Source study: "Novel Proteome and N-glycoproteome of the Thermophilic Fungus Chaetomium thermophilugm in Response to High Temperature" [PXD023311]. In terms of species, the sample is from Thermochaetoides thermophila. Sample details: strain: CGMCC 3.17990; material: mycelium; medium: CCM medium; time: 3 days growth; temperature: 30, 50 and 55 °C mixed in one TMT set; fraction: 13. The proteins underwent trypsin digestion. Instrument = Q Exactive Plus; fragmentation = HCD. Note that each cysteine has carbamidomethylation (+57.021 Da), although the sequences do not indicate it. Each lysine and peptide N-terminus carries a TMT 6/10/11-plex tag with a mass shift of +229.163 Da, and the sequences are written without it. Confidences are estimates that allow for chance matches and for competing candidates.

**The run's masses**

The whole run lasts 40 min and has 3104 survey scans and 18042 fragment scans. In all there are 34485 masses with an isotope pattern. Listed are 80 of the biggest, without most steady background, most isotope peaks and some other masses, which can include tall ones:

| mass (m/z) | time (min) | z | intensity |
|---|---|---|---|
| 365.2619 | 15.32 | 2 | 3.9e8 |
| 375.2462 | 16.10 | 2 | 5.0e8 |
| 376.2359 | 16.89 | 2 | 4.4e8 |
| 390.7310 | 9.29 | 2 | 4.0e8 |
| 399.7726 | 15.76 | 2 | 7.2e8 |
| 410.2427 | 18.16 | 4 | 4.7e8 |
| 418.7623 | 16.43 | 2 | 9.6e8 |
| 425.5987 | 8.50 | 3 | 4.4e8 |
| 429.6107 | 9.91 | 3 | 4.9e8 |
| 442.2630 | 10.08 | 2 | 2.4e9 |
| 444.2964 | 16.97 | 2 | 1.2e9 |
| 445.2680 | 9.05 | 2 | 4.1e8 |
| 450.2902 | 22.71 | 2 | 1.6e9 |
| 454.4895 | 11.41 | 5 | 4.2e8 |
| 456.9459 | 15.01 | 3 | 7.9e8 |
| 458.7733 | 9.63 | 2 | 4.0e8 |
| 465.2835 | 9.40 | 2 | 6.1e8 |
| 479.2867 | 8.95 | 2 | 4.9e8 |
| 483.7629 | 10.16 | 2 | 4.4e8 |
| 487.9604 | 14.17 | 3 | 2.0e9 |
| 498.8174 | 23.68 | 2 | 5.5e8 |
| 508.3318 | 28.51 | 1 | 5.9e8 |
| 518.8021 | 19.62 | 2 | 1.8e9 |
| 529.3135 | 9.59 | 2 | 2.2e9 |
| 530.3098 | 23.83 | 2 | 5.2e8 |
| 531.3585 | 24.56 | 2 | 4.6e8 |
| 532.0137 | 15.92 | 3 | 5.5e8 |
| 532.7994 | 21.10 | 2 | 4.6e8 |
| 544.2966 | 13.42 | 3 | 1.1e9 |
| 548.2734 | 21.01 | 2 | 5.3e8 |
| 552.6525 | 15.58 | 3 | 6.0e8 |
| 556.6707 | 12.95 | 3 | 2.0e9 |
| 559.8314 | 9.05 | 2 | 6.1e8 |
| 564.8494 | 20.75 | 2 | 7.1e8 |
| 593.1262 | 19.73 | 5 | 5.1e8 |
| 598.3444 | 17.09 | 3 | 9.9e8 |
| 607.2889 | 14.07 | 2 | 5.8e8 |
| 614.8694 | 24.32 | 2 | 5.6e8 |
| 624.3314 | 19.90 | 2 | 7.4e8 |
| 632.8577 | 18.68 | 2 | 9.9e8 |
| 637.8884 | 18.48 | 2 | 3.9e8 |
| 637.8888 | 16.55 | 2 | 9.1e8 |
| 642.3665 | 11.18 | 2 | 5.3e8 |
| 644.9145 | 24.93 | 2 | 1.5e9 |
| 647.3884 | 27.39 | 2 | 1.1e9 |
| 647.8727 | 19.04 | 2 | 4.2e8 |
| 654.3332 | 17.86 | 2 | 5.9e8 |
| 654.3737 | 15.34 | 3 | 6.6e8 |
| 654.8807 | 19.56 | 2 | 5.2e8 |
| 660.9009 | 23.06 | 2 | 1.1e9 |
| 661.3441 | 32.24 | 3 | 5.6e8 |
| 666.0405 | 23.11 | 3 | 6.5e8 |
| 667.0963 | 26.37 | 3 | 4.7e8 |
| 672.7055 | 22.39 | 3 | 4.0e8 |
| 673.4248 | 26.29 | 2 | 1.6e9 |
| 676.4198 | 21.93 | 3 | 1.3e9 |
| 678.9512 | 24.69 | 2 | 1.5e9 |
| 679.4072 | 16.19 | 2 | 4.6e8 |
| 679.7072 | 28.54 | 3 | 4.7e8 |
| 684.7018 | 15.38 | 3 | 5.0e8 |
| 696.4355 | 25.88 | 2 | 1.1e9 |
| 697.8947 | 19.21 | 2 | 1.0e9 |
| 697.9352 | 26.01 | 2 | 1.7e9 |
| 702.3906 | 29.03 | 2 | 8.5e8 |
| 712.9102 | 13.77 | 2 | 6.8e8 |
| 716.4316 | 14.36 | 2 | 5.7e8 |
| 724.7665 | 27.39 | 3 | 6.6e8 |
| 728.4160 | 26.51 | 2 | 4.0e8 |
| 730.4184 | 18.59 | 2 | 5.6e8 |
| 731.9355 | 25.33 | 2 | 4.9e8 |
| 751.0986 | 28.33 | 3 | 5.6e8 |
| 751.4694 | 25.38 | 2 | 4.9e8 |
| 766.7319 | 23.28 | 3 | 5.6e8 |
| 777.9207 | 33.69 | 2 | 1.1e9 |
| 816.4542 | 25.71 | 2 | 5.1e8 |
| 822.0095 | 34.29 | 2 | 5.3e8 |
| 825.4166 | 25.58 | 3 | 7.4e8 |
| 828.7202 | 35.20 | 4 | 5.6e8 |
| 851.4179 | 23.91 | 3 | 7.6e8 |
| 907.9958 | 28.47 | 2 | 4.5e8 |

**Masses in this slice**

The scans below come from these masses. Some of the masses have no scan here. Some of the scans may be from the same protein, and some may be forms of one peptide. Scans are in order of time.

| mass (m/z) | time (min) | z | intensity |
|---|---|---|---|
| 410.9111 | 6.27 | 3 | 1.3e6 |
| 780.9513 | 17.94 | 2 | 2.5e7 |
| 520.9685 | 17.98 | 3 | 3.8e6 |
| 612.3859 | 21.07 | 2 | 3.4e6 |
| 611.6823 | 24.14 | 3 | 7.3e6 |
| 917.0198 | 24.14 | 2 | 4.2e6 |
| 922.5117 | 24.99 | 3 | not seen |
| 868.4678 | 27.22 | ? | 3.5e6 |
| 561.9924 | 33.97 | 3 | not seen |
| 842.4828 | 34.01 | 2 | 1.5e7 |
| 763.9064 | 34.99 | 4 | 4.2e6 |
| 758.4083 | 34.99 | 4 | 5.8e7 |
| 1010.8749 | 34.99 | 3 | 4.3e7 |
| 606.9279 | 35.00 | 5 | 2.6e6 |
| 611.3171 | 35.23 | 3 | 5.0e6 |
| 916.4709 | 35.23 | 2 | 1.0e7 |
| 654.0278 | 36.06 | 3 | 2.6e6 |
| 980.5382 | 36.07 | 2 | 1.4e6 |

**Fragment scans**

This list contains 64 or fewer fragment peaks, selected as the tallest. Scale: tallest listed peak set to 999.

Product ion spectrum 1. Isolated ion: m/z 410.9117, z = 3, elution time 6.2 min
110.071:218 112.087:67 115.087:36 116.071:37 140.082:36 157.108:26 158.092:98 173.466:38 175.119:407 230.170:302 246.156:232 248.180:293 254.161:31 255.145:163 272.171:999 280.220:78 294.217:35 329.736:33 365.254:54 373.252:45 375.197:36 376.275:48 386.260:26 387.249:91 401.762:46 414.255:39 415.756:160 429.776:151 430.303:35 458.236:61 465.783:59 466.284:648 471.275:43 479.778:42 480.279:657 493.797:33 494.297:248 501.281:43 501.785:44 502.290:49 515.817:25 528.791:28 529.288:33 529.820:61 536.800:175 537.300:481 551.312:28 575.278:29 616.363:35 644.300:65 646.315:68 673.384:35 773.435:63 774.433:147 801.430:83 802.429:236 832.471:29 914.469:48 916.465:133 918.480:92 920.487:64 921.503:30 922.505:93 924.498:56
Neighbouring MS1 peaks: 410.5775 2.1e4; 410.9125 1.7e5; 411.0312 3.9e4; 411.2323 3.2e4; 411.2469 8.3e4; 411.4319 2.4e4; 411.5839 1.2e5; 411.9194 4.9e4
Peaks accounted for: 112.09 (R-NH3 immonium), 157.11 (y1-H2O), 158.09 (y1-NH3), 175.12 (y1), 230.17 (intact tag), 254.16 (y2-H2O), 255.15 (y2-NH3), 272.17 (y2), 294.22 (b1++), 387.25 (b3++), 415.76 (b4++), 458.24 (y4), 471.28 (b5-H2O++), 480.28 (b5++), 644.30 (y6)
Proposed sequence: KGEGEPR
Assignment confidence: 0.75
Other candidates: something unlisted, 0.25

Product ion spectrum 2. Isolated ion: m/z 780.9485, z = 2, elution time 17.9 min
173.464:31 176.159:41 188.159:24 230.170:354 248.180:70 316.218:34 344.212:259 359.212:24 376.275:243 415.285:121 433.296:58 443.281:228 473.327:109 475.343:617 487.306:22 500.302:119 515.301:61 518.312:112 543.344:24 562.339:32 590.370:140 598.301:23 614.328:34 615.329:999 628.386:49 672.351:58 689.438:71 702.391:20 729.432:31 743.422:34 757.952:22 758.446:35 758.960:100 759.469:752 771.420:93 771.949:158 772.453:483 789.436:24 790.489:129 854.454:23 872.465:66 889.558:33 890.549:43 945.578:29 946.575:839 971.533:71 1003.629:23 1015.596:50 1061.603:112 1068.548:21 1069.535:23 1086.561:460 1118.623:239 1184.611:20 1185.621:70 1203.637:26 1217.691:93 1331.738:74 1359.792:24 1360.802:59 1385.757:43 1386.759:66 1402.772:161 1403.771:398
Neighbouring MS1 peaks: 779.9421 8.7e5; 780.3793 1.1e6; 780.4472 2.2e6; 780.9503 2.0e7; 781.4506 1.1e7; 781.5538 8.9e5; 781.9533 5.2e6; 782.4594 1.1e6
Peaks accounted for: 230.17 (intact tag), 316.22 (a1), 344.21 (b1), 376.28 (y1), 415.29 (a2), 443.28 (b2), 475.34 (y2), 500.30 (b3), 590.37 (y3), 598.30 (b4-NH3), 615.33 (b4), 672.35 (b5), 689.44 (y4), 743.42 (a6), 771.42 (b6), 771.95 (prec-H2O++), 790.49 (y5), 854.45 (b7-H2O), 872.47 (b7), 889.56 (y6), 946.58 (y7), 971.53 (b8), 1061.60 (y8), 1068.55 (b9-H2O), 1069.54 (b9-NH3), 1086.56 (b9), 1118.62 (y9), 1185.62 (b10), 1217.69 (y10)
Proposed sequence: NVGN(deam)GVTVDVK
Assignment confidence: 0.99
Other candidates: -

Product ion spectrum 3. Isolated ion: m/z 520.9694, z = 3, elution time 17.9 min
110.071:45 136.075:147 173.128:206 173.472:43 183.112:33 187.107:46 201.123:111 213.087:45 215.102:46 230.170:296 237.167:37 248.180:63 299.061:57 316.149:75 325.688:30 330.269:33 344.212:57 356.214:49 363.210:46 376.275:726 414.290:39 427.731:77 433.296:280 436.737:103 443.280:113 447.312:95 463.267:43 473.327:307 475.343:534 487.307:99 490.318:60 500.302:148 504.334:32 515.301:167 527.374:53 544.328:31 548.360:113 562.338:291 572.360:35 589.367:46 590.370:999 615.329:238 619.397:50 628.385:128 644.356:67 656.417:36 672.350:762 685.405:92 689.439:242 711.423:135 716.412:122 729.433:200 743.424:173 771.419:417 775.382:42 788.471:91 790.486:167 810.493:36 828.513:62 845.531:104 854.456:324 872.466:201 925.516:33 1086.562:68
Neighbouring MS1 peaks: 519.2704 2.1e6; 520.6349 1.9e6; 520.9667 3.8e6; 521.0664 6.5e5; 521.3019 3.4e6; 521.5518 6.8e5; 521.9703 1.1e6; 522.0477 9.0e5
Same neutral mass as scan 2, in a different charge state and at about the same time. The peaks in common include scan 2's b6, b7, b9, y1, y2, y3, y4 and y5.
Peaks accounted for: 173.13 (int(VT-CO)), 183.11 (int(VT-H2O)), 187.11 (int(VD-CO)), 201.12 (int(VT)), 215.10 (int(VD)), 230.17 (intact tag), 316.15 (int(TVD)), 344.21 (b1), 376.28 (y1), 443.28 (b2), 475.34 (y2), 500.30 (b3), 572.36 (y3-H2O), 590.37 (y3), 615.33 (b4), 644.36 (a5), 672.35 (b5), 689.44 (y4), 743.42 (a6), 771.42 (b6), 790.49 (y5), 854.46 (b7-H2O), 872.47 (b7), 1086.56 (b9)
Proposed sequence: NVGN(deam)GVTVDVK
Assignment confidence: 0.99
Other candidates: -

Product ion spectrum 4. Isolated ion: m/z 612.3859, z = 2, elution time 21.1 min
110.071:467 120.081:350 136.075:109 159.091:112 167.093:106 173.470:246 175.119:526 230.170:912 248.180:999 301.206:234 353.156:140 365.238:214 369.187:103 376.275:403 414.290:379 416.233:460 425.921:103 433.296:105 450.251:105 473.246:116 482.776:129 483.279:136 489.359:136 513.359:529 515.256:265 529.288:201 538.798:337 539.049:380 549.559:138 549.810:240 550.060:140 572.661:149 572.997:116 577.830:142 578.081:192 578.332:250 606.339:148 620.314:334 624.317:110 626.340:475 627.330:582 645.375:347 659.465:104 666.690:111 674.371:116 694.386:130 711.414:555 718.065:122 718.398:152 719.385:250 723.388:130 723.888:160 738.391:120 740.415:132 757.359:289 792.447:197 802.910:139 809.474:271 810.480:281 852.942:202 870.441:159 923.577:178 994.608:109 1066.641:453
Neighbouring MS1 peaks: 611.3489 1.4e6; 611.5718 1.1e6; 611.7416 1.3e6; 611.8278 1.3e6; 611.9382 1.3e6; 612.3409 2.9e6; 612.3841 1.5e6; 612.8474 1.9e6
Peaks accounted for: 175.12 (y1), 230.17 (intact tag), 301.21 (b1), 414.29 (b2), 513.36 (b3), 694.39 (y6-NH3), 711.41 (y6), 810.48 (y7)
Proposed sequence: ALVPPQLTR
Assignment confidence: 0.50
Other candidates: something unlisted, 0.50

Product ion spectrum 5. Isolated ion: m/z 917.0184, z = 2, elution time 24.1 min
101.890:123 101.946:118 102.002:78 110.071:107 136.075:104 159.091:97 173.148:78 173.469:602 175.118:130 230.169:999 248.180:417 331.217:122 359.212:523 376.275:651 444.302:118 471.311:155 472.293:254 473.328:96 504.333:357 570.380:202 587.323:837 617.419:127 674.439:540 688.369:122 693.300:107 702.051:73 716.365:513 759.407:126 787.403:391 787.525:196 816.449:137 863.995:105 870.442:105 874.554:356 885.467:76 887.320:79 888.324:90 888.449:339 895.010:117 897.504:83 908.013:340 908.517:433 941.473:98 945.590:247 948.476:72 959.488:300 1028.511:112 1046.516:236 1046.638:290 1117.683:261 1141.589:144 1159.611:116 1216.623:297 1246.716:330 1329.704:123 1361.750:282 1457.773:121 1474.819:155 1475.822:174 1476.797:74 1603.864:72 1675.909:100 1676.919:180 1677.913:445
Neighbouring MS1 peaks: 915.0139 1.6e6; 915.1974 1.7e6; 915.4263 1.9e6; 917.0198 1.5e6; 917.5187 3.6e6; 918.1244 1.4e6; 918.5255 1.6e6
Peaks accounted for: 230.17 (intact tag), 331.22 (a1), 359.21 (b1), 376.28 (y1), 444.30 (a2), 472.29 (b2), 504.33 (y2), 587.32 (b3), 617.42 (y3), 674.44 (y4), 688.37 (a4), 716.37 (b4), 759.41 (a5), 787.40 (b5), 787.53 (y5), 870.44 (b6-H2O), 874.55 (y6), 888.45 (b6), 908.01 (prec-H2O++), 908.52 (prec-H2O++ isotope), 941.47 (b7-H2O), 945.59 (y7), 959.49 (b7), 1028.51 (b8-H2O), 1046.52 (b8), 1046.64 (y8), 1117.68 (y9), 1141.59 (b9-H2O), 1159.61 (b9), 1216.62 (b10), 1246.72 (y10), 1329.70 (b11), 1361.75 (y11), 1457.77 (b12), 1474.82 (y12), 1475.82 (y12 isotope)
Proposed sequence: EIDEATASLGLQK
Assignment confidence: 0.99
Other candidates: -

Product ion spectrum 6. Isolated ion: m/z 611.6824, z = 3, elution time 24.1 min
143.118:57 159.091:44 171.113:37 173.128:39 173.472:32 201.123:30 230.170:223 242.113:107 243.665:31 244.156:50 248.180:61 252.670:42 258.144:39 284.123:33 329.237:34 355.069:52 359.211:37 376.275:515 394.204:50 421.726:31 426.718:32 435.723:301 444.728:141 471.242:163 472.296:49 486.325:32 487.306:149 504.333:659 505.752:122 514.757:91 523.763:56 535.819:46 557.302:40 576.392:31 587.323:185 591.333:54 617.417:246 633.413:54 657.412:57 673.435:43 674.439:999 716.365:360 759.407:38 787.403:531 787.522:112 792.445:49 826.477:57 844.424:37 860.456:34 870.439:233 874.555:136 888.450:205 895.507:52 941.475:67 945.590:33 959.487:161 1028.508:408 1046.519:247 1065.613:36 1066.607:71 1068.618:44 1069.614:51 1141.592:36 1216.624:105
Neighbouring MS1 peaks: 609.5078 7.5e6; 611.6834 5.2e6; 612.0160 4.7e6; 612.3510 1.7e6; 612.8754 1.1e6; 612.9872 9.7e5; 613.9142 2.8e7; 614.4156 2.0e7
The same neutral mass as scan 5, in a different charge state and at about the same time. Recurring here: scan 5's b10, y1, y2, y3, y4, y5, y6 and y7.
Peaks accounted for: 143.12 (int(LG-CO)), 171.11 (int(LG)), 173.13 (int(SL-CO)), 201.12 (int(SL)), 230.17 (intact tag), 244.16 (y2-NH3++), 252.67 (y2++), 258.14 (int(SLG)), 359.21 (b1), 376.28 (y1), 472.30 (b2), 486.33 (y2-H2O), 487.31 (y2-NH3), 504.33 (y2), 587.32 (b3), 617.42 (y3), 657.41 (y4-NH3), 674.44 (y4), 716.37 (b4), 759.41 (a5), 787.40 (b5), 787.52 (y5), 860.46 (a6), 870.44 (b6-H2O), 874.56 (y6), 888.45 (b6), 941.48 (b7-H2O), 945.59 (y7), 959.49 (b7), 1028.51 (b8-H2O), 1046.52 (b8), 1141.59 (b9-H2O), 1216.62 (b10)
Proposed sequence: EIDEATASLGLQK
Assignment confidence: 0.99
Other candidates: -

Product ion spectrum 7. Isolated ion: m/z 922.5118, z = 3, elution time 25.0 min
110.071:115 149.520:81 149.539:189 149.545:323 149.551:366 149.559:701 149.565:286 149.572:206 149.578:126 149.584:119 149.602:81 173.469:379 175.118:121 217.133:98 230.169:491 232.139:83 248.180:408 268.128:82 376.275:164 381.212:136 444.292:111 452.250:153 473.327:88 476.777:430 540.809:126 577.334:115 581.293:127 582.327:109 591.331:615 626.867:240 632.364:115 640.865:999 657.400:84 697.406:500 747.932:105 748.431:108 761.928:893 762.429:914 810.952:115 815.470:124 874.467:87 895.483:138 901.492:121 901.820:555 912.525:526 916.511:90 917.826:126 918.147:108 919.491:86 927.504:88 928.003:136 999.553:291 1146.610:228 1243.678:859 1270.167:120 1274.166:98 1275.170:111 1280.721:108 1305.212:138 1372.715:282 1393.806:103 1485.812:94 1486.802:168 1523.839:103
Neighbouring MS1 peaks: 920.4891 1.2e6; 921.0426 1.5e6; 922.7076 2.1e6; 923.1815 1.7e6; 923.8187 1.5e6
Peaks accounted for: 175.12 (y1), 230.17 (intact tag), 232.14 (y2), 444.29 (y4), 476.78 (b4++), 540.81 (b5++), 582.33 (b6-H2O++), 591.33 (b6++), 640.87 (b7++), 657.40 (y6), 697.41 (b8++), 761.93 (b9++), 762.43 (b9++ isotope), 815.47 (y8), 912.53 (y9), 916.51 (prec-H2O+++), 927.50 (b12++), 928.00 (b12++ isotope), 999.55 (y10), 1243.68 (y12), 1280.72 (b7), 1372.72 (y13), 1393.81 (b8), 1485.81 (y14)
Proposed sequence: SYKDQTVIEPFSPGTNVIVGR
Assignment confidence: 0.99
Other candidates: -

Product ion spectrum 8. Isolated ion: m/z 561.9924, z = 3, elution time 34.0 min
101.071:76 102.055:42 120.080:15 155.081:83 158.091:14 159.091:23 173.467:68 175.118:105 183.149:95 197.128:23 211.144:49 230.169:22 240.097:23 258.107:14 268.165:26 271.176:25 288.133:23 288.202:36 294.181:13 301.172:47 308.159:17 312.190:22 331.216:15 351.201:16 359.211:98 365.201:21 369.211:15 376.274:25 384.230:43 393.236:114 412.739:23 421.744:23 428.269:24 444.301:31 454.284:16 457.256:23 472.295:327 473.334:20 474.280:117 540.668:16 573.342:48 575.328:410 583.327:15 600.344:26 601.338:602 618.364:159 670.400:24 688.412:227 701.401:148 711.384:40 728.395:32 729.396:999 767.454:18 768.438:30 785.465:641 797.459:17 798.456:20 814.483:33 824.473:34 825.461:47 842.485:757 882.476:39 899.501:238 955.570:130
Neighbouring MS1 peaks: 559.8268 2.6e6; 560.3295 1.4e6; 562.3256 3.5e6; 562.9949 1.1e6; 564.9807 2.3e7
Peaks accounted for: 101.07 (Q immonium), 102.06 (E immonium), 155.08 (int(GP)), 158.09 (y1-NH3), 159.09 (W immonium), 175.12 (y1), 183.15 (int(PL-CO)), 211.14 (int(PL)), 230.17 (intact tag), 240.10 (int(EQ-H2O)), 258.11 (int(EQ)), 268.17 (int(LGP)), 271.18 (y2-NH3), 288.13 (int(TW)), 288.20 (y2), 294.18 (int(PLT-H2O)), 312.19 (int(PLT)), 331.22 (a1), 359.21 (b1), 369.21 (int(GPLT)), 384.23 (y6-H2O++), 393.24 (y6++), 412.74 (y7-H2O++), 421.74 (y7++), 444.30 (a2), 454.28 (b2-H2O), 457.26 (y3-NH3), 472.30 (b2), 474.28 (y3), 573.34 (a3), 575.33 (y4), 583.33 (b3-H2O), 601.34 (b3), 670.40 (y5-H2O), 688.41 (y5), 701.40 (a4), 711.38 (b4-H2O), 729.40 (b4), 767.45 (y6-H2O), 768.44 (y6-NH3), 785.47 (y6), 814.48 (a5), 824.47 (b5-H2O), 825.46 (b5-NH3), 842.49 (b5), 882.48 (b6-NH3), 899.50 (b6), 955.57 (y8)
Proposed sequence: ELEQLGPLTWLR
Assignment confidence: 0.99
Other candidates: -

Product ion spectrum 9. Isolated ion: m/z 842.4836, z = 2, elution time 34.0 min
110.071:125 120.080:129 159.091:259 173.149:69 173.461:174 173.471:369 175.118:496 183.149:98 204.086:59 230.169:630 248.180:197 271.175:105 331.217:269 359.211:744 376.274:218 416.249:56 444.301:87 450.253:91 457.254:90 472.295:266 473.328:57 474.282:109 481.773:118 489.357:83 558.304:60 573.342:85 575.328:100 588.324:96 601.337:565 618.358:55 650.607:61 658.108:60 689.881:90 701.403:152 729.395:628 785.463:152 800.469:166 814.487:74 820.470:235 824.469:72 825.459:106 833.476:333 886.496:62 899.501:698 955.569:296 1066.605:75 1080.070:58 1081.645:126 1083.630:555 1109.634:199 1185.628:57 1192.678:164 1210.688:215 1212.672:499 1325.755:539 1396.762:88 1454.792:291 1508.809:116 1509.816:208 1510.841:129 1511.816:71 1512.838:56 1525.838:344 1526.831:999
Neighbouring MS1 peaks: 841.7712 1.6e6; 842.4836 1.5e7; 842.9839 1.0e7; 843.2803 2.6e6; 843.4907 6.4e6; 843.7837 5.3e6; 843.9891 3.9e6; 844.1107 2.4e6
Same neutral mass as scan 8, at another charge and at about the same time. The peaks in common include that scan's b3, b4, b6, y1, y3, y4, y6 and y8.
Peaks accounted for: 159.09 (W immonium), 175.12 (y1), 230.17 (intact tag), 271.18 (y2-NH3), 331.22 (a1), 359.21 (b1), 444.30 (a2), 457.25 (y3-NH3), 472.30 (b2), 474.28 (y3), 558.30 (y4-NH3), 573.34 (a3), 575.33 (y4), 601.34 (b3), 701.40 (a4), 729.40 (b4), 785.46 (y6), 824.47 (b5-H2O), 825.46 (b5-NH3), 833.48 (prec-H2O++), 899.50 (b6), 955.57 (y8), 1066.61 (y9-NH3), 1081.65 (a8), 1083.63 (y9), 1109.63 (b8), 1192.68 (b9-H2O), 1210.69 (b9), 1212.67 (y10), 1325.76 (y11), 1396.76 (b10)
Proposed sequence: ELEQLGPLTWLR
Assignment confidence: 0.99
Other candidates: -

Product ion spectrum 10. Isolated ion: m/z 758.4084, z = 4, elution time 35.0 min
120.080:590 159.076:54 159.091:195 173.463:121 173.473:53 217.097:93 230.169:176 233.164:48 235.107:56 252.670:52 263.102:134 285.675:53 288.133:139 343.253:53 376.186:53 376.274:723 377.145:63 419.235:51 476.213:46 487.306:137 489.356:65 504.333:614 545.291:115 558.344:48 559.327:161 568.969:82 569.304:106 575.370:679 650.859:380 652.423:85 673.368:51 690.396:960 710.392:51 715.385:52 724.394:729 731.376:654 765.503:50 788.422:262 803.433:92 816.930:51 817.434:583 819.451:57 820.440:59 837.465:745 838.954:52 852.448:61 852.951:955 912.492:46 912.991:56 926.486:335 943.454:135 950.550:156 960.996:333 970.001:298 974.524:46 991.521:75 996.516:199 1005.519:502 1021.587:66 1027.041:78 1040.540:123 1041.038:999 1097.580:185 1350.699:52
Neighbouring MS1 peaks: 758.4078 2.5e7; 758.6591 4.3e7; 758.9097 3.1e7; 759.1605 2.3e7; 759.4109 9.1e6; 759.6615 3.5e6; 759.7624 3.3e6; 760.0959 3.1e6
Peaks accounted for: 120.08 (F immonium), 159.08 (int(SA)), 159.09 (W immonium), 217.10 (int(FS-H2O)), 230.17 (intact tag), 235.11 (int(FS)), 252.67 (y2++), 263.10 (int(FD)), 343.25 (b1), 376.19 (int(LFD)), 376.27 (y1), 419.24 (y5++), 487.31 (y2-NH3), 504.33 (y2), 558.34 (y3-NH3), 559.33 (b3), 575.37 (y3), 650.86 (b8++), 673.37 (y4-NH3), 690.40 (y4), 715.39 (b9-H2O++), 724.39 (b9++), 731.38 (b5), 817.43 (b10++), 819.45 (y5-H2O), 820.44 (y5-NH3), 837.47 (y5), 852.95 (b11++), 926.49 (b12++), 943.45 (b7), 950.55 (y6), 961.00 (b13-H2O++), 970.00 (b13++), 974.52 (int(PDKFWA)), 996.52 (b14-H2O++), 1005.52 (b14++), 1021.59 (y7), 1041.04 (b15++), 1097.58 (b16++)
Proposed sequence: LTDGDPDKFWAFSAALFDAQK
Assignment confidence: 0.99
Other candidates: -

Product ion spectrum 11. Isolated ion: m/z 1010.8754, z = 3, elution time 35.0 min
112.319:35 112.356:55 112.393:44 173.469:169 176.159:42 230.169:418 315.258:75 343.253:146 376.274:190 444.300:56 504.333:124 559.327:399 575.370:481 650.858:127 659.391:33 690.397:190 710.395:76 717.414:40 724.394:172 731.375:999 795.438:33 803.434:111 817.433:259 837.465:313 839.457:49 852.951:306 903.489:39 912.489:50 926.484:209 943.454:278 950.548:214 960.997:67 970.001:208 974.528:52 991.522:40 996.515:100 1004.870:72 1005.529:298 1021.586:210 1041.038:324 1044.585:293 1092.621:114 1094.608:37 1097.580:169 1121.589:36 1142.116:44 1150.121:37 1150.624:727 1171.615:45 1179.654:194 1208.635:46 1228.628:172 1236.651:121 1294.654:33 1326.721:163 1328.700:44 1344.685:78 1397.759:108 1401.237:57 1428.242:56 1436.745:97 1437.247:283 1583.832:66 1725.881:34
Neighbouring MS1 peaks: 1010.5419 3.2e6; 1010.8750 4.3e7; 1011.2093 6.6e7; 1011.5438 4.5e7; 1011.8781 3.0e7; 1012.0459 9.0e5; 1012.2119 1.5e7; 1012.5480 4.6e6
The same neutral mass as scan 10, in a different charge state and at about the same time. The peaks in common include scan 10's b16++, y1, y2, y3, y4, y5, y6 and y7.
Peaks accounted for: 230.17 (intact tag), 315.26 (a1), 343.25 (b1), 376.27 (y1), 444.30 (b2), 504.33 (y2), 559.33 (b3), 575.37 (y3), 650.86 (b8++), 690.40 (y4), 717.41 (int(PDKF)), 724.39 (b9++), 731.38 (b5), 817.43 (b10++), 837.47 (y5), 852.95 (b11++), 903.49 (int(PDKFW)), 926.48 (b12++), 943.45 (b7), 950.55 (y6), 961.00 (b13-H2O++), 970.00 (b13++), 974.53 (int(PDKFWA)), 996.52 (b14-H2O++), 1004.87 (prec-H2O+++), 1005.53 (b14++), 1021.59 (y7), 1041.04 (b15++), 1044.59 (y14++), 1092.62 (y8), 1097.58 (b16++), 1142.12 (y16-NH3++), 1150.62 (y16++), 1179.65 (y9), 1228.63 (b18++), 1236.65 (y18++), 1326.72 (y10), 1344.69 (y20++), 1397.76 (y11), 1583.83 (y12)
Proposed sequence: LTDGDPDKFWAFSAALFDAQK
Assignment confidence: 0.99
Other candidates: -

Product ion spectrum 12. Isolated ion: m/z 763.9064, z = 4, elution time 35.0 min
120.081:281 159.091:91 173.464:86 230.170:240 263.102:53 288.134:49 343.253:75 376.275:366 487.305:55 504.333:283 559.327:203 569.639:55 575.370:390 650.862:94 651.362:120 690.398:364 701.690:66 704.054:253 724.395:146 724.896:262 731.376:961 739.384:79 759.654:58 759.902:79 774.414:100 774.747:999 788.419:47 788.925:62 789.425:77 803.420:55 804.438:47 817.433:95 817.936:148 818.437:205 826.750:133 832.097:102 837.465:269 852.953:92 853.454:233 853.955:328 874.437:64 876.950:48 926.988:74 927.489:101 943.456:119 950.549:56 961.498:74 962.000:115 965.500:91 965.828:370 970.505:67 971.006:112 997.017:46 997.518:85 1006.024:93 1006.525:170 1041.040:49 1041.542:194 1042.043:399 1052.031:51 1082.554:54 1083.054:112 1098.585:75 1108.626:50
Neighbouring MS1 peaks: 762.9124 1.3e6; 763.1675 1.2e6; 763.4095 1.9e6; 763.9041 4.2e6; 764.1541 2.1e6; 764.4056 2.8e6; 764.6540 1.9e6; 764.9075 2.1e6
Peaks accounted for: no ion series assigned
Proposed sequence: none found

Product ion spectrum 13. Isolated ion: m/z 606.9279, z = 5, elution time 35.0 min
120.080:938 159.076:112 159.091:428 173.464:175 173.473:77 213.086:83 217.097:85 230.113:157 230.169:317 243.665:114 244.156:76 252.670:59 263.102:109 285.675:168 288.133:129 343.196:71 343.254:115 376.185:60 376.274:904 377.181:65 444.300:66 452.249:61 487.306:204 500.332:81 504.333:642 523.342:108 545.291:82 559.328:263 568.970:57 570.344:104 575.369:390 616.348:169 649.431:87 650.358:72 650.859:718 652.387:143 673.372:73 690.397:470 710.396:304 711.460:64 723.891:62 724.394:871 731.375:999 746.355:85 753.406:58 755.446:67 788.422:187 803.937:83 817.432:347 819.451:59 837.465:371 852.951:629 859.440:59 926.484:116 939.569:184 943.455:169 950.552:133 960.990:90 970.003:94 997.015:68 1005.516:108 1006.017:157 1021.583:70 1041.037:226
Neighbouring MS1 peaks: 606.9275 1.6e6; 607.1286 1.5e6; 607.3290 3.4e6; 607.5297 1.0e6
The same neutral mass as scan 11, in a different charge state and at about the same time. Recurring here: that scan's b15++, y1, y2, y3, y4, y5, y6 and y7.
Peaks accounted for: 120.08 (F immonium), 159.08 (int(SA)), 159.09 (W immonium), 213.09 (int(DP)), 230.11 (int(SAA)), 230.17 (intact tag), 244.16 (y2-NH3++), 252.67 (y2++), 263.10 (int(FD)), 343.20 (int(SAAL)), 343.25 (b1), 376.19 (int(LFD)), 376.27 (y1), 377.18 (int(AFSA)), 444.30 (b2), 487.31 (y2-NH3), 504.33 (y2), 559.33 (b3), 570.34 (int(PDK)), 575.37 (y3), 616.35 (b4), 650.86 (b8++), 673.37 (y4-NH3), 690.40 (y4), 724.39 (b9++), 731.38 (b5), 817.43 (b10++), 819.45 (y5-H2O), 837.47 (y5), 852.95 (b11++), 926.48 (b12++), 943.46 (b7), 950.55 (y6), 960.99 (b13-H2O++), 970.00 (b13++), 997.02 (b14-NH3++), 1005.52 (b14++), 1006.02 (b14++ isotope), 1021.58 (y7), 1041.04 (b15++)
Proposed sequence: LTDGDPDKFWAFSAALFDAQK
Assignment confidence: 0.99
Other candidates: -

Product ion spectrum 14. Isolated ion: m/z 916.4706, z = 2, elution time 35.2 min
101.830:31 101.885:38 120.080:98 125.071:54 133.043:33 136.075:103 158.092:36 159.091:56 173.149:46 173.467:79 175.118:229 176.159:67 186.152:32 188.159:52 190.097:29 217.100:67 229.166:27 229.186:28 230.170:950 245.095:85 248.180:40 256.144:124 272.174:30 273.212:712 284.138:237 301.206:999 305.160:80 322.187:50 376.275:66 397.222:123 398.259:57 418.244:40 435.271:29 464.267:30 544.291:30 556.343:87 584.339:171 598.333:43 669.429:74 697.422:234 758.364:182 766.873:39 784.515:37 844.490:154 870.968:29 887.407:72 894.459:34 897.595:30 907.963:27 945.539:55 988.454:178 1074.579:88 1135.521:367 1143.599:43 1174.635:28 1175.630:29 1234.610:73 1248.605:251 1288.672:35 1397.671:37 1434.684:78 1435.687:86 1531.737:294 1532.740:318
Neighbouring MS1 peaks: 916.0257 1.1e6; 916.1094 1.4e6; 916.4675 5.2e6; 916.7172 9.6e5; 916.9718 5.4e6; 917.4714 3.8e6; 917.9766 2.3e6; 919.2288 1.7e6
Peaks accounted for: 120.08 (F immonium), 133.04 (C(cam) immonium), 136.08 (Y immonium), 158.09 (y1-NH3), 159.09 (W immonium), 175.12 (y1), 230.17 (intact tag), 256.14 (int(PW-CO)), 273.21 (a1), 284.14 (int(PW)), 301.21 (b1), 305.16 (y2-NH3), 322.19 (y2), 397.22 (int(PWL)), 398.26 (b2), 418.24 (y3-NH3), 435.27 (y3), 544.29 (int(PWLF)), 556.34 (a3), 584.34 (b3), 598.33 (y4), 669.43 (a4), 697.42 (b4), 758.36 (y5), 844.49 (b5), 887.41 (y6), 907.96 (prec-NH3++), 945.54 (b6), 988.45 (y7), 1074.58 (b7), 1135.52 (y8), 1234.61 (b8), 1248.61 (y9), 1397.67 (b9), 1434.68 (y10), 1435.69 (y10 isotope), 1531.74 (y11), 1532.74 (y11 isotope)
Proposed sequence: APWLFTECYLFR
Assignment confidence: 0.99
Other candidates: -

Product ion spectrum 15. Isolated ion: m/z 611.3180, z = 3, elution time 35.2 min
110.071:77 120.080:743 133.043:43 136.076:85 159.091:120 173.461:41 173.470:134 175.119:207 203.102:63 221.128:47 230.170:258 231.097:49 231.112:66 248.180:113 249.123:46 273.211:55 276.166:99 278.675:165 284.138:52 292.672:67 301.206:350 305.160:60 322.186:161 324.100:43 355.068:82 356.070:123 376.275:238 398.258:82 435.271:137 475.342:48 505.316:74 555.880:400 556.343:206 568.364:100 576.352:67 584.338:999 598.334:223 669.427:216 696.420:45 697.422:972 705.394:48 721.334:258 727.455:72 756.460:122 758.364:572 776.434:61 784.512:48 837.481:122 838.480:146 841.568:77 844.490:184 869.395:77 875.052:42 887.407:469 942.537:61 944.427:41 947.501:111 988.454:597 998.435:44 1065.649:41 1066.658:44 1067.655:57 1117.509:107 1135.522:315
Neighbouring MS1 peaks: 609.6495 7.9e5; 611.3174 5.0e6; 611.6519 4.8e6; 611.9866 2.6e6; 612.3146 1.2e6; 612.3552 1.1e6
The same neutral mass as scan 14, in a different charge state and at about the same time. The peaks in common include that scan's y1, y2, y3, y4, y5, y6, y7 and y8.
Peaks accounted for: 120.08 (F immonium), 133.04 (C(cam) immonium), 136.08 (Y immonium), 159.09 (W immonium), 175.12 (y1), 203.10 (int(TE-CO)), 221.13 (int(FT-CO)), 230.17 (intact tag), 231.10 (int(TE)), 231.11 (int(FT-H2O)), 249.12 (int(FT)), 273.21 (a1), 284.14 (int(PW)), 301.21 (b1), 305.16 (y2-NH3), 322.19 (y2), 324.10 (int(CY)), 398.26 (b2), 435.27 (y3), 556.34 (a3), 584.34 (b3), 598.33 (y4), 669.43 (a4), 697.42 (b4), 758.36 (y5), 844.49 (b5), 869.40 (y6-H2O), 887.41 (y6), 988.45 (y7), 1117.51 (y8-H2O), 1135.52 (y8)
Proposed sequence: APWLFTECYLFR
Assignment confidence: 0.99
Other candidates: -

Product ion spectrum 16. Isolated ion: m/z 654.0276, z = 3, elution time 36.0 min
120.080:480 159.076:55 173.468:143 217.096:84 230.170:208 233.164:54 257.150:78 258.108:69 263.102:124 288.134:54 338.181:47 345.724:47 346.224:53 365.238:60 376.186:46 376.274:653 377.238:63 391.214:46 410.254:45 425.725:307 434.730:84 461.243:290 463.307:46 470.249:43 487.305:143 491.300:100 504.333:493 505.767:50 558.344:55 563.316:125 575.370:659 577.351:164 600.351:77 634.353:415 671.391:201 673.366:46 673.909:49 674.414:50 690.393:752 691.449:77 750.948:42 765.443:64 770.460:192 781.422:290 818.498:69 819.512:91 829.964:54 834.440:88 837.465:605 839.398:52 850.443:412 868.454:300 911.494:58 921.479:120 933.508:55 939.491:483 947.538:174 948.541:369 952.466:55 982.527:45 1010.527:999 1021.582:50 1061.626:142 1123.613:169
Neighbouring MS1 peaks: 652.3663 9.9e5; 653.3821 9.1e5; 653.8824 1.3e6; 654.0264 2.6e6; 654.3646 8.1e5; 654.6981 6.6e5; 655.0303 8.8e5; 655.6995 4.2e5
Compared with scan 13, the neutral mass is about 1070.54 Da lighter. The peaks in common include scan 13's y1, y2, y3, y4, y5 and y7.
Peaks accounted for: 120.08 (F immonium), 159.08 (int(SA)), 230.17 (intact tag), 263.10 (int(FD)), 376.19 (int(LFD)), 376.27 (y1), 377.24 (b1), 487.31 (y2-NH3), 504.33 (y2), 558.34 (y3-NH3), 563.32 (b2), 575.37 (y3), 634.35 (b3), 673.37 (y4-NH3), 690.39 (y4), 781.42 (b4), 837.47 (y5), 850.44 (b5-H2O), 868.45 (b5), 911.49 (a6), 921.48 (b6-H2O), 939.49 (b6), 982.53 (a7), 1010.53 (b7), 1021.58 (y7), 1123.61 (b8)
Proposed sequence: FWAFSAALFDAQK
Assignment confidence: 0.99
Other candidates: -

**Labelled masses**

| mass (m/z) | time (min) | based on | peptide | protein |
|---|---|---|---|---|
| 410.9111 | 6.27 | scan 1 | KGEGEPR (uncertain) | Thioredoxin-like fold domain-containing protein (G0SBX0), if the peptide is right |
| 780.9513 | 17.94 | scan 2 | NVGN(deam)GVTVDVK | Thioredoxin-like fold domain-containing protein (G0SBX0) |
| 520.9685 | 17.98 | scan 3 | NVGN(deam)GVTVDVK | Thioredoxin-like fold domain-containing protein (G0SBX0) |
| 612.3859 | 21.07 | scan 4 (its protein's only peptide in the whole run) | ALVPPQLTR (uncertain) | Importin N-terminal domain-containing protein (G0S4E1), if the peptide is right (rests on one peptide) |
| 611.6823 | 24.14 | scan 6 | EIDEATASLGLQK | Structural maintenance of chromosomes protein (G0S6B9) |
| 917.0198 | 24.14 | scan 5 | EIDEATASLGLQK | Structural maintenance of chromosomes protein (G0S6B9) |
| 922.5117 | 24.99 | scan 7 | SYKDQTVIEPFSPGTNVIVGR | Structural maintenance of chromosomes protein (G0S6B9) |
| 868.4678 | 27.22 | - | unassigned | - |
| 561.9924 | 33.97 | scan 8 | ELEQLGPLTWLR | Sugar phosphate phosphatase (G0SH40) |
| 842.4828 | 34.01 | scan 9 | ELEQLGPLTWLR | Sugar phosphate phosphatase (G0SH40) |
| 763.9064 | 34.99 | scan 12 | unassigned | - |
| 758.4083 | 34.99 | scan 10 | LTDGDPDKFWAFSAALFDAQK | Thioredoxin-like fold domain-containing protein (G0SBX0) |
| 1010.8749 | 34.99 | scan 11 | LTDGDPDKFWAFSAALFDAQK | Thioredoxin-like fold domain-containing protein (G0SBX0) |
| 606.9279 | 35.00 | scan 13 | LTDGDPDKFWAFSAALFDAQK | Thioredoxin-like fold domain-containing protein (G0SBX0) |
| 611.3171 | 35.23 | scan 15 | APWLFTECYLFR | Sugar phosphate phosphatase (G0SH40) |
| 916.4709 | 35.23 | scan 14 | APWLFTECYLFR | Sugar phosphate phosphatase (G0SH40) |
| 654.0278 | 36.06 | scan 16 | FWAFSAALFDAQK | Thioredoxin-like fold domain-containing protein (G0SBX0) |
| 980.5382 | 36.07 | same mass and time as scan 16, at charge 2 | FWAFSAALFDAQK | Thioredoxin-like fold domain-containing protein (G0SBX0) |

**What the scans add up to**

- Scans 2, 3, 10, 11, 13 and 16: 3 peptides of Thioredoxin-like fold domain-containing protein (CTHT_0055090, G0SBX0, Chaetomium thermophilum). These scans cover residues 103-123 and 172-182 of its 227 residues. Scan 1 may belong here too.
- Scans 5, 6 and 7: 2 peptides of Structural maintenance of chromosomes protein (CTHT_0026200, G0S6B9, Chaetomium thermophilum). These scans cover residues 13-33 and 398-410 of its 1207 residues.
- Scans 8, 9, 14 and 15: 2 peptides of Sugar phosphate phosphatase (CTHT_0068600, G0SH40, Chaetomium thermophilum). These scans cover residues 92-115 of its 475 residues.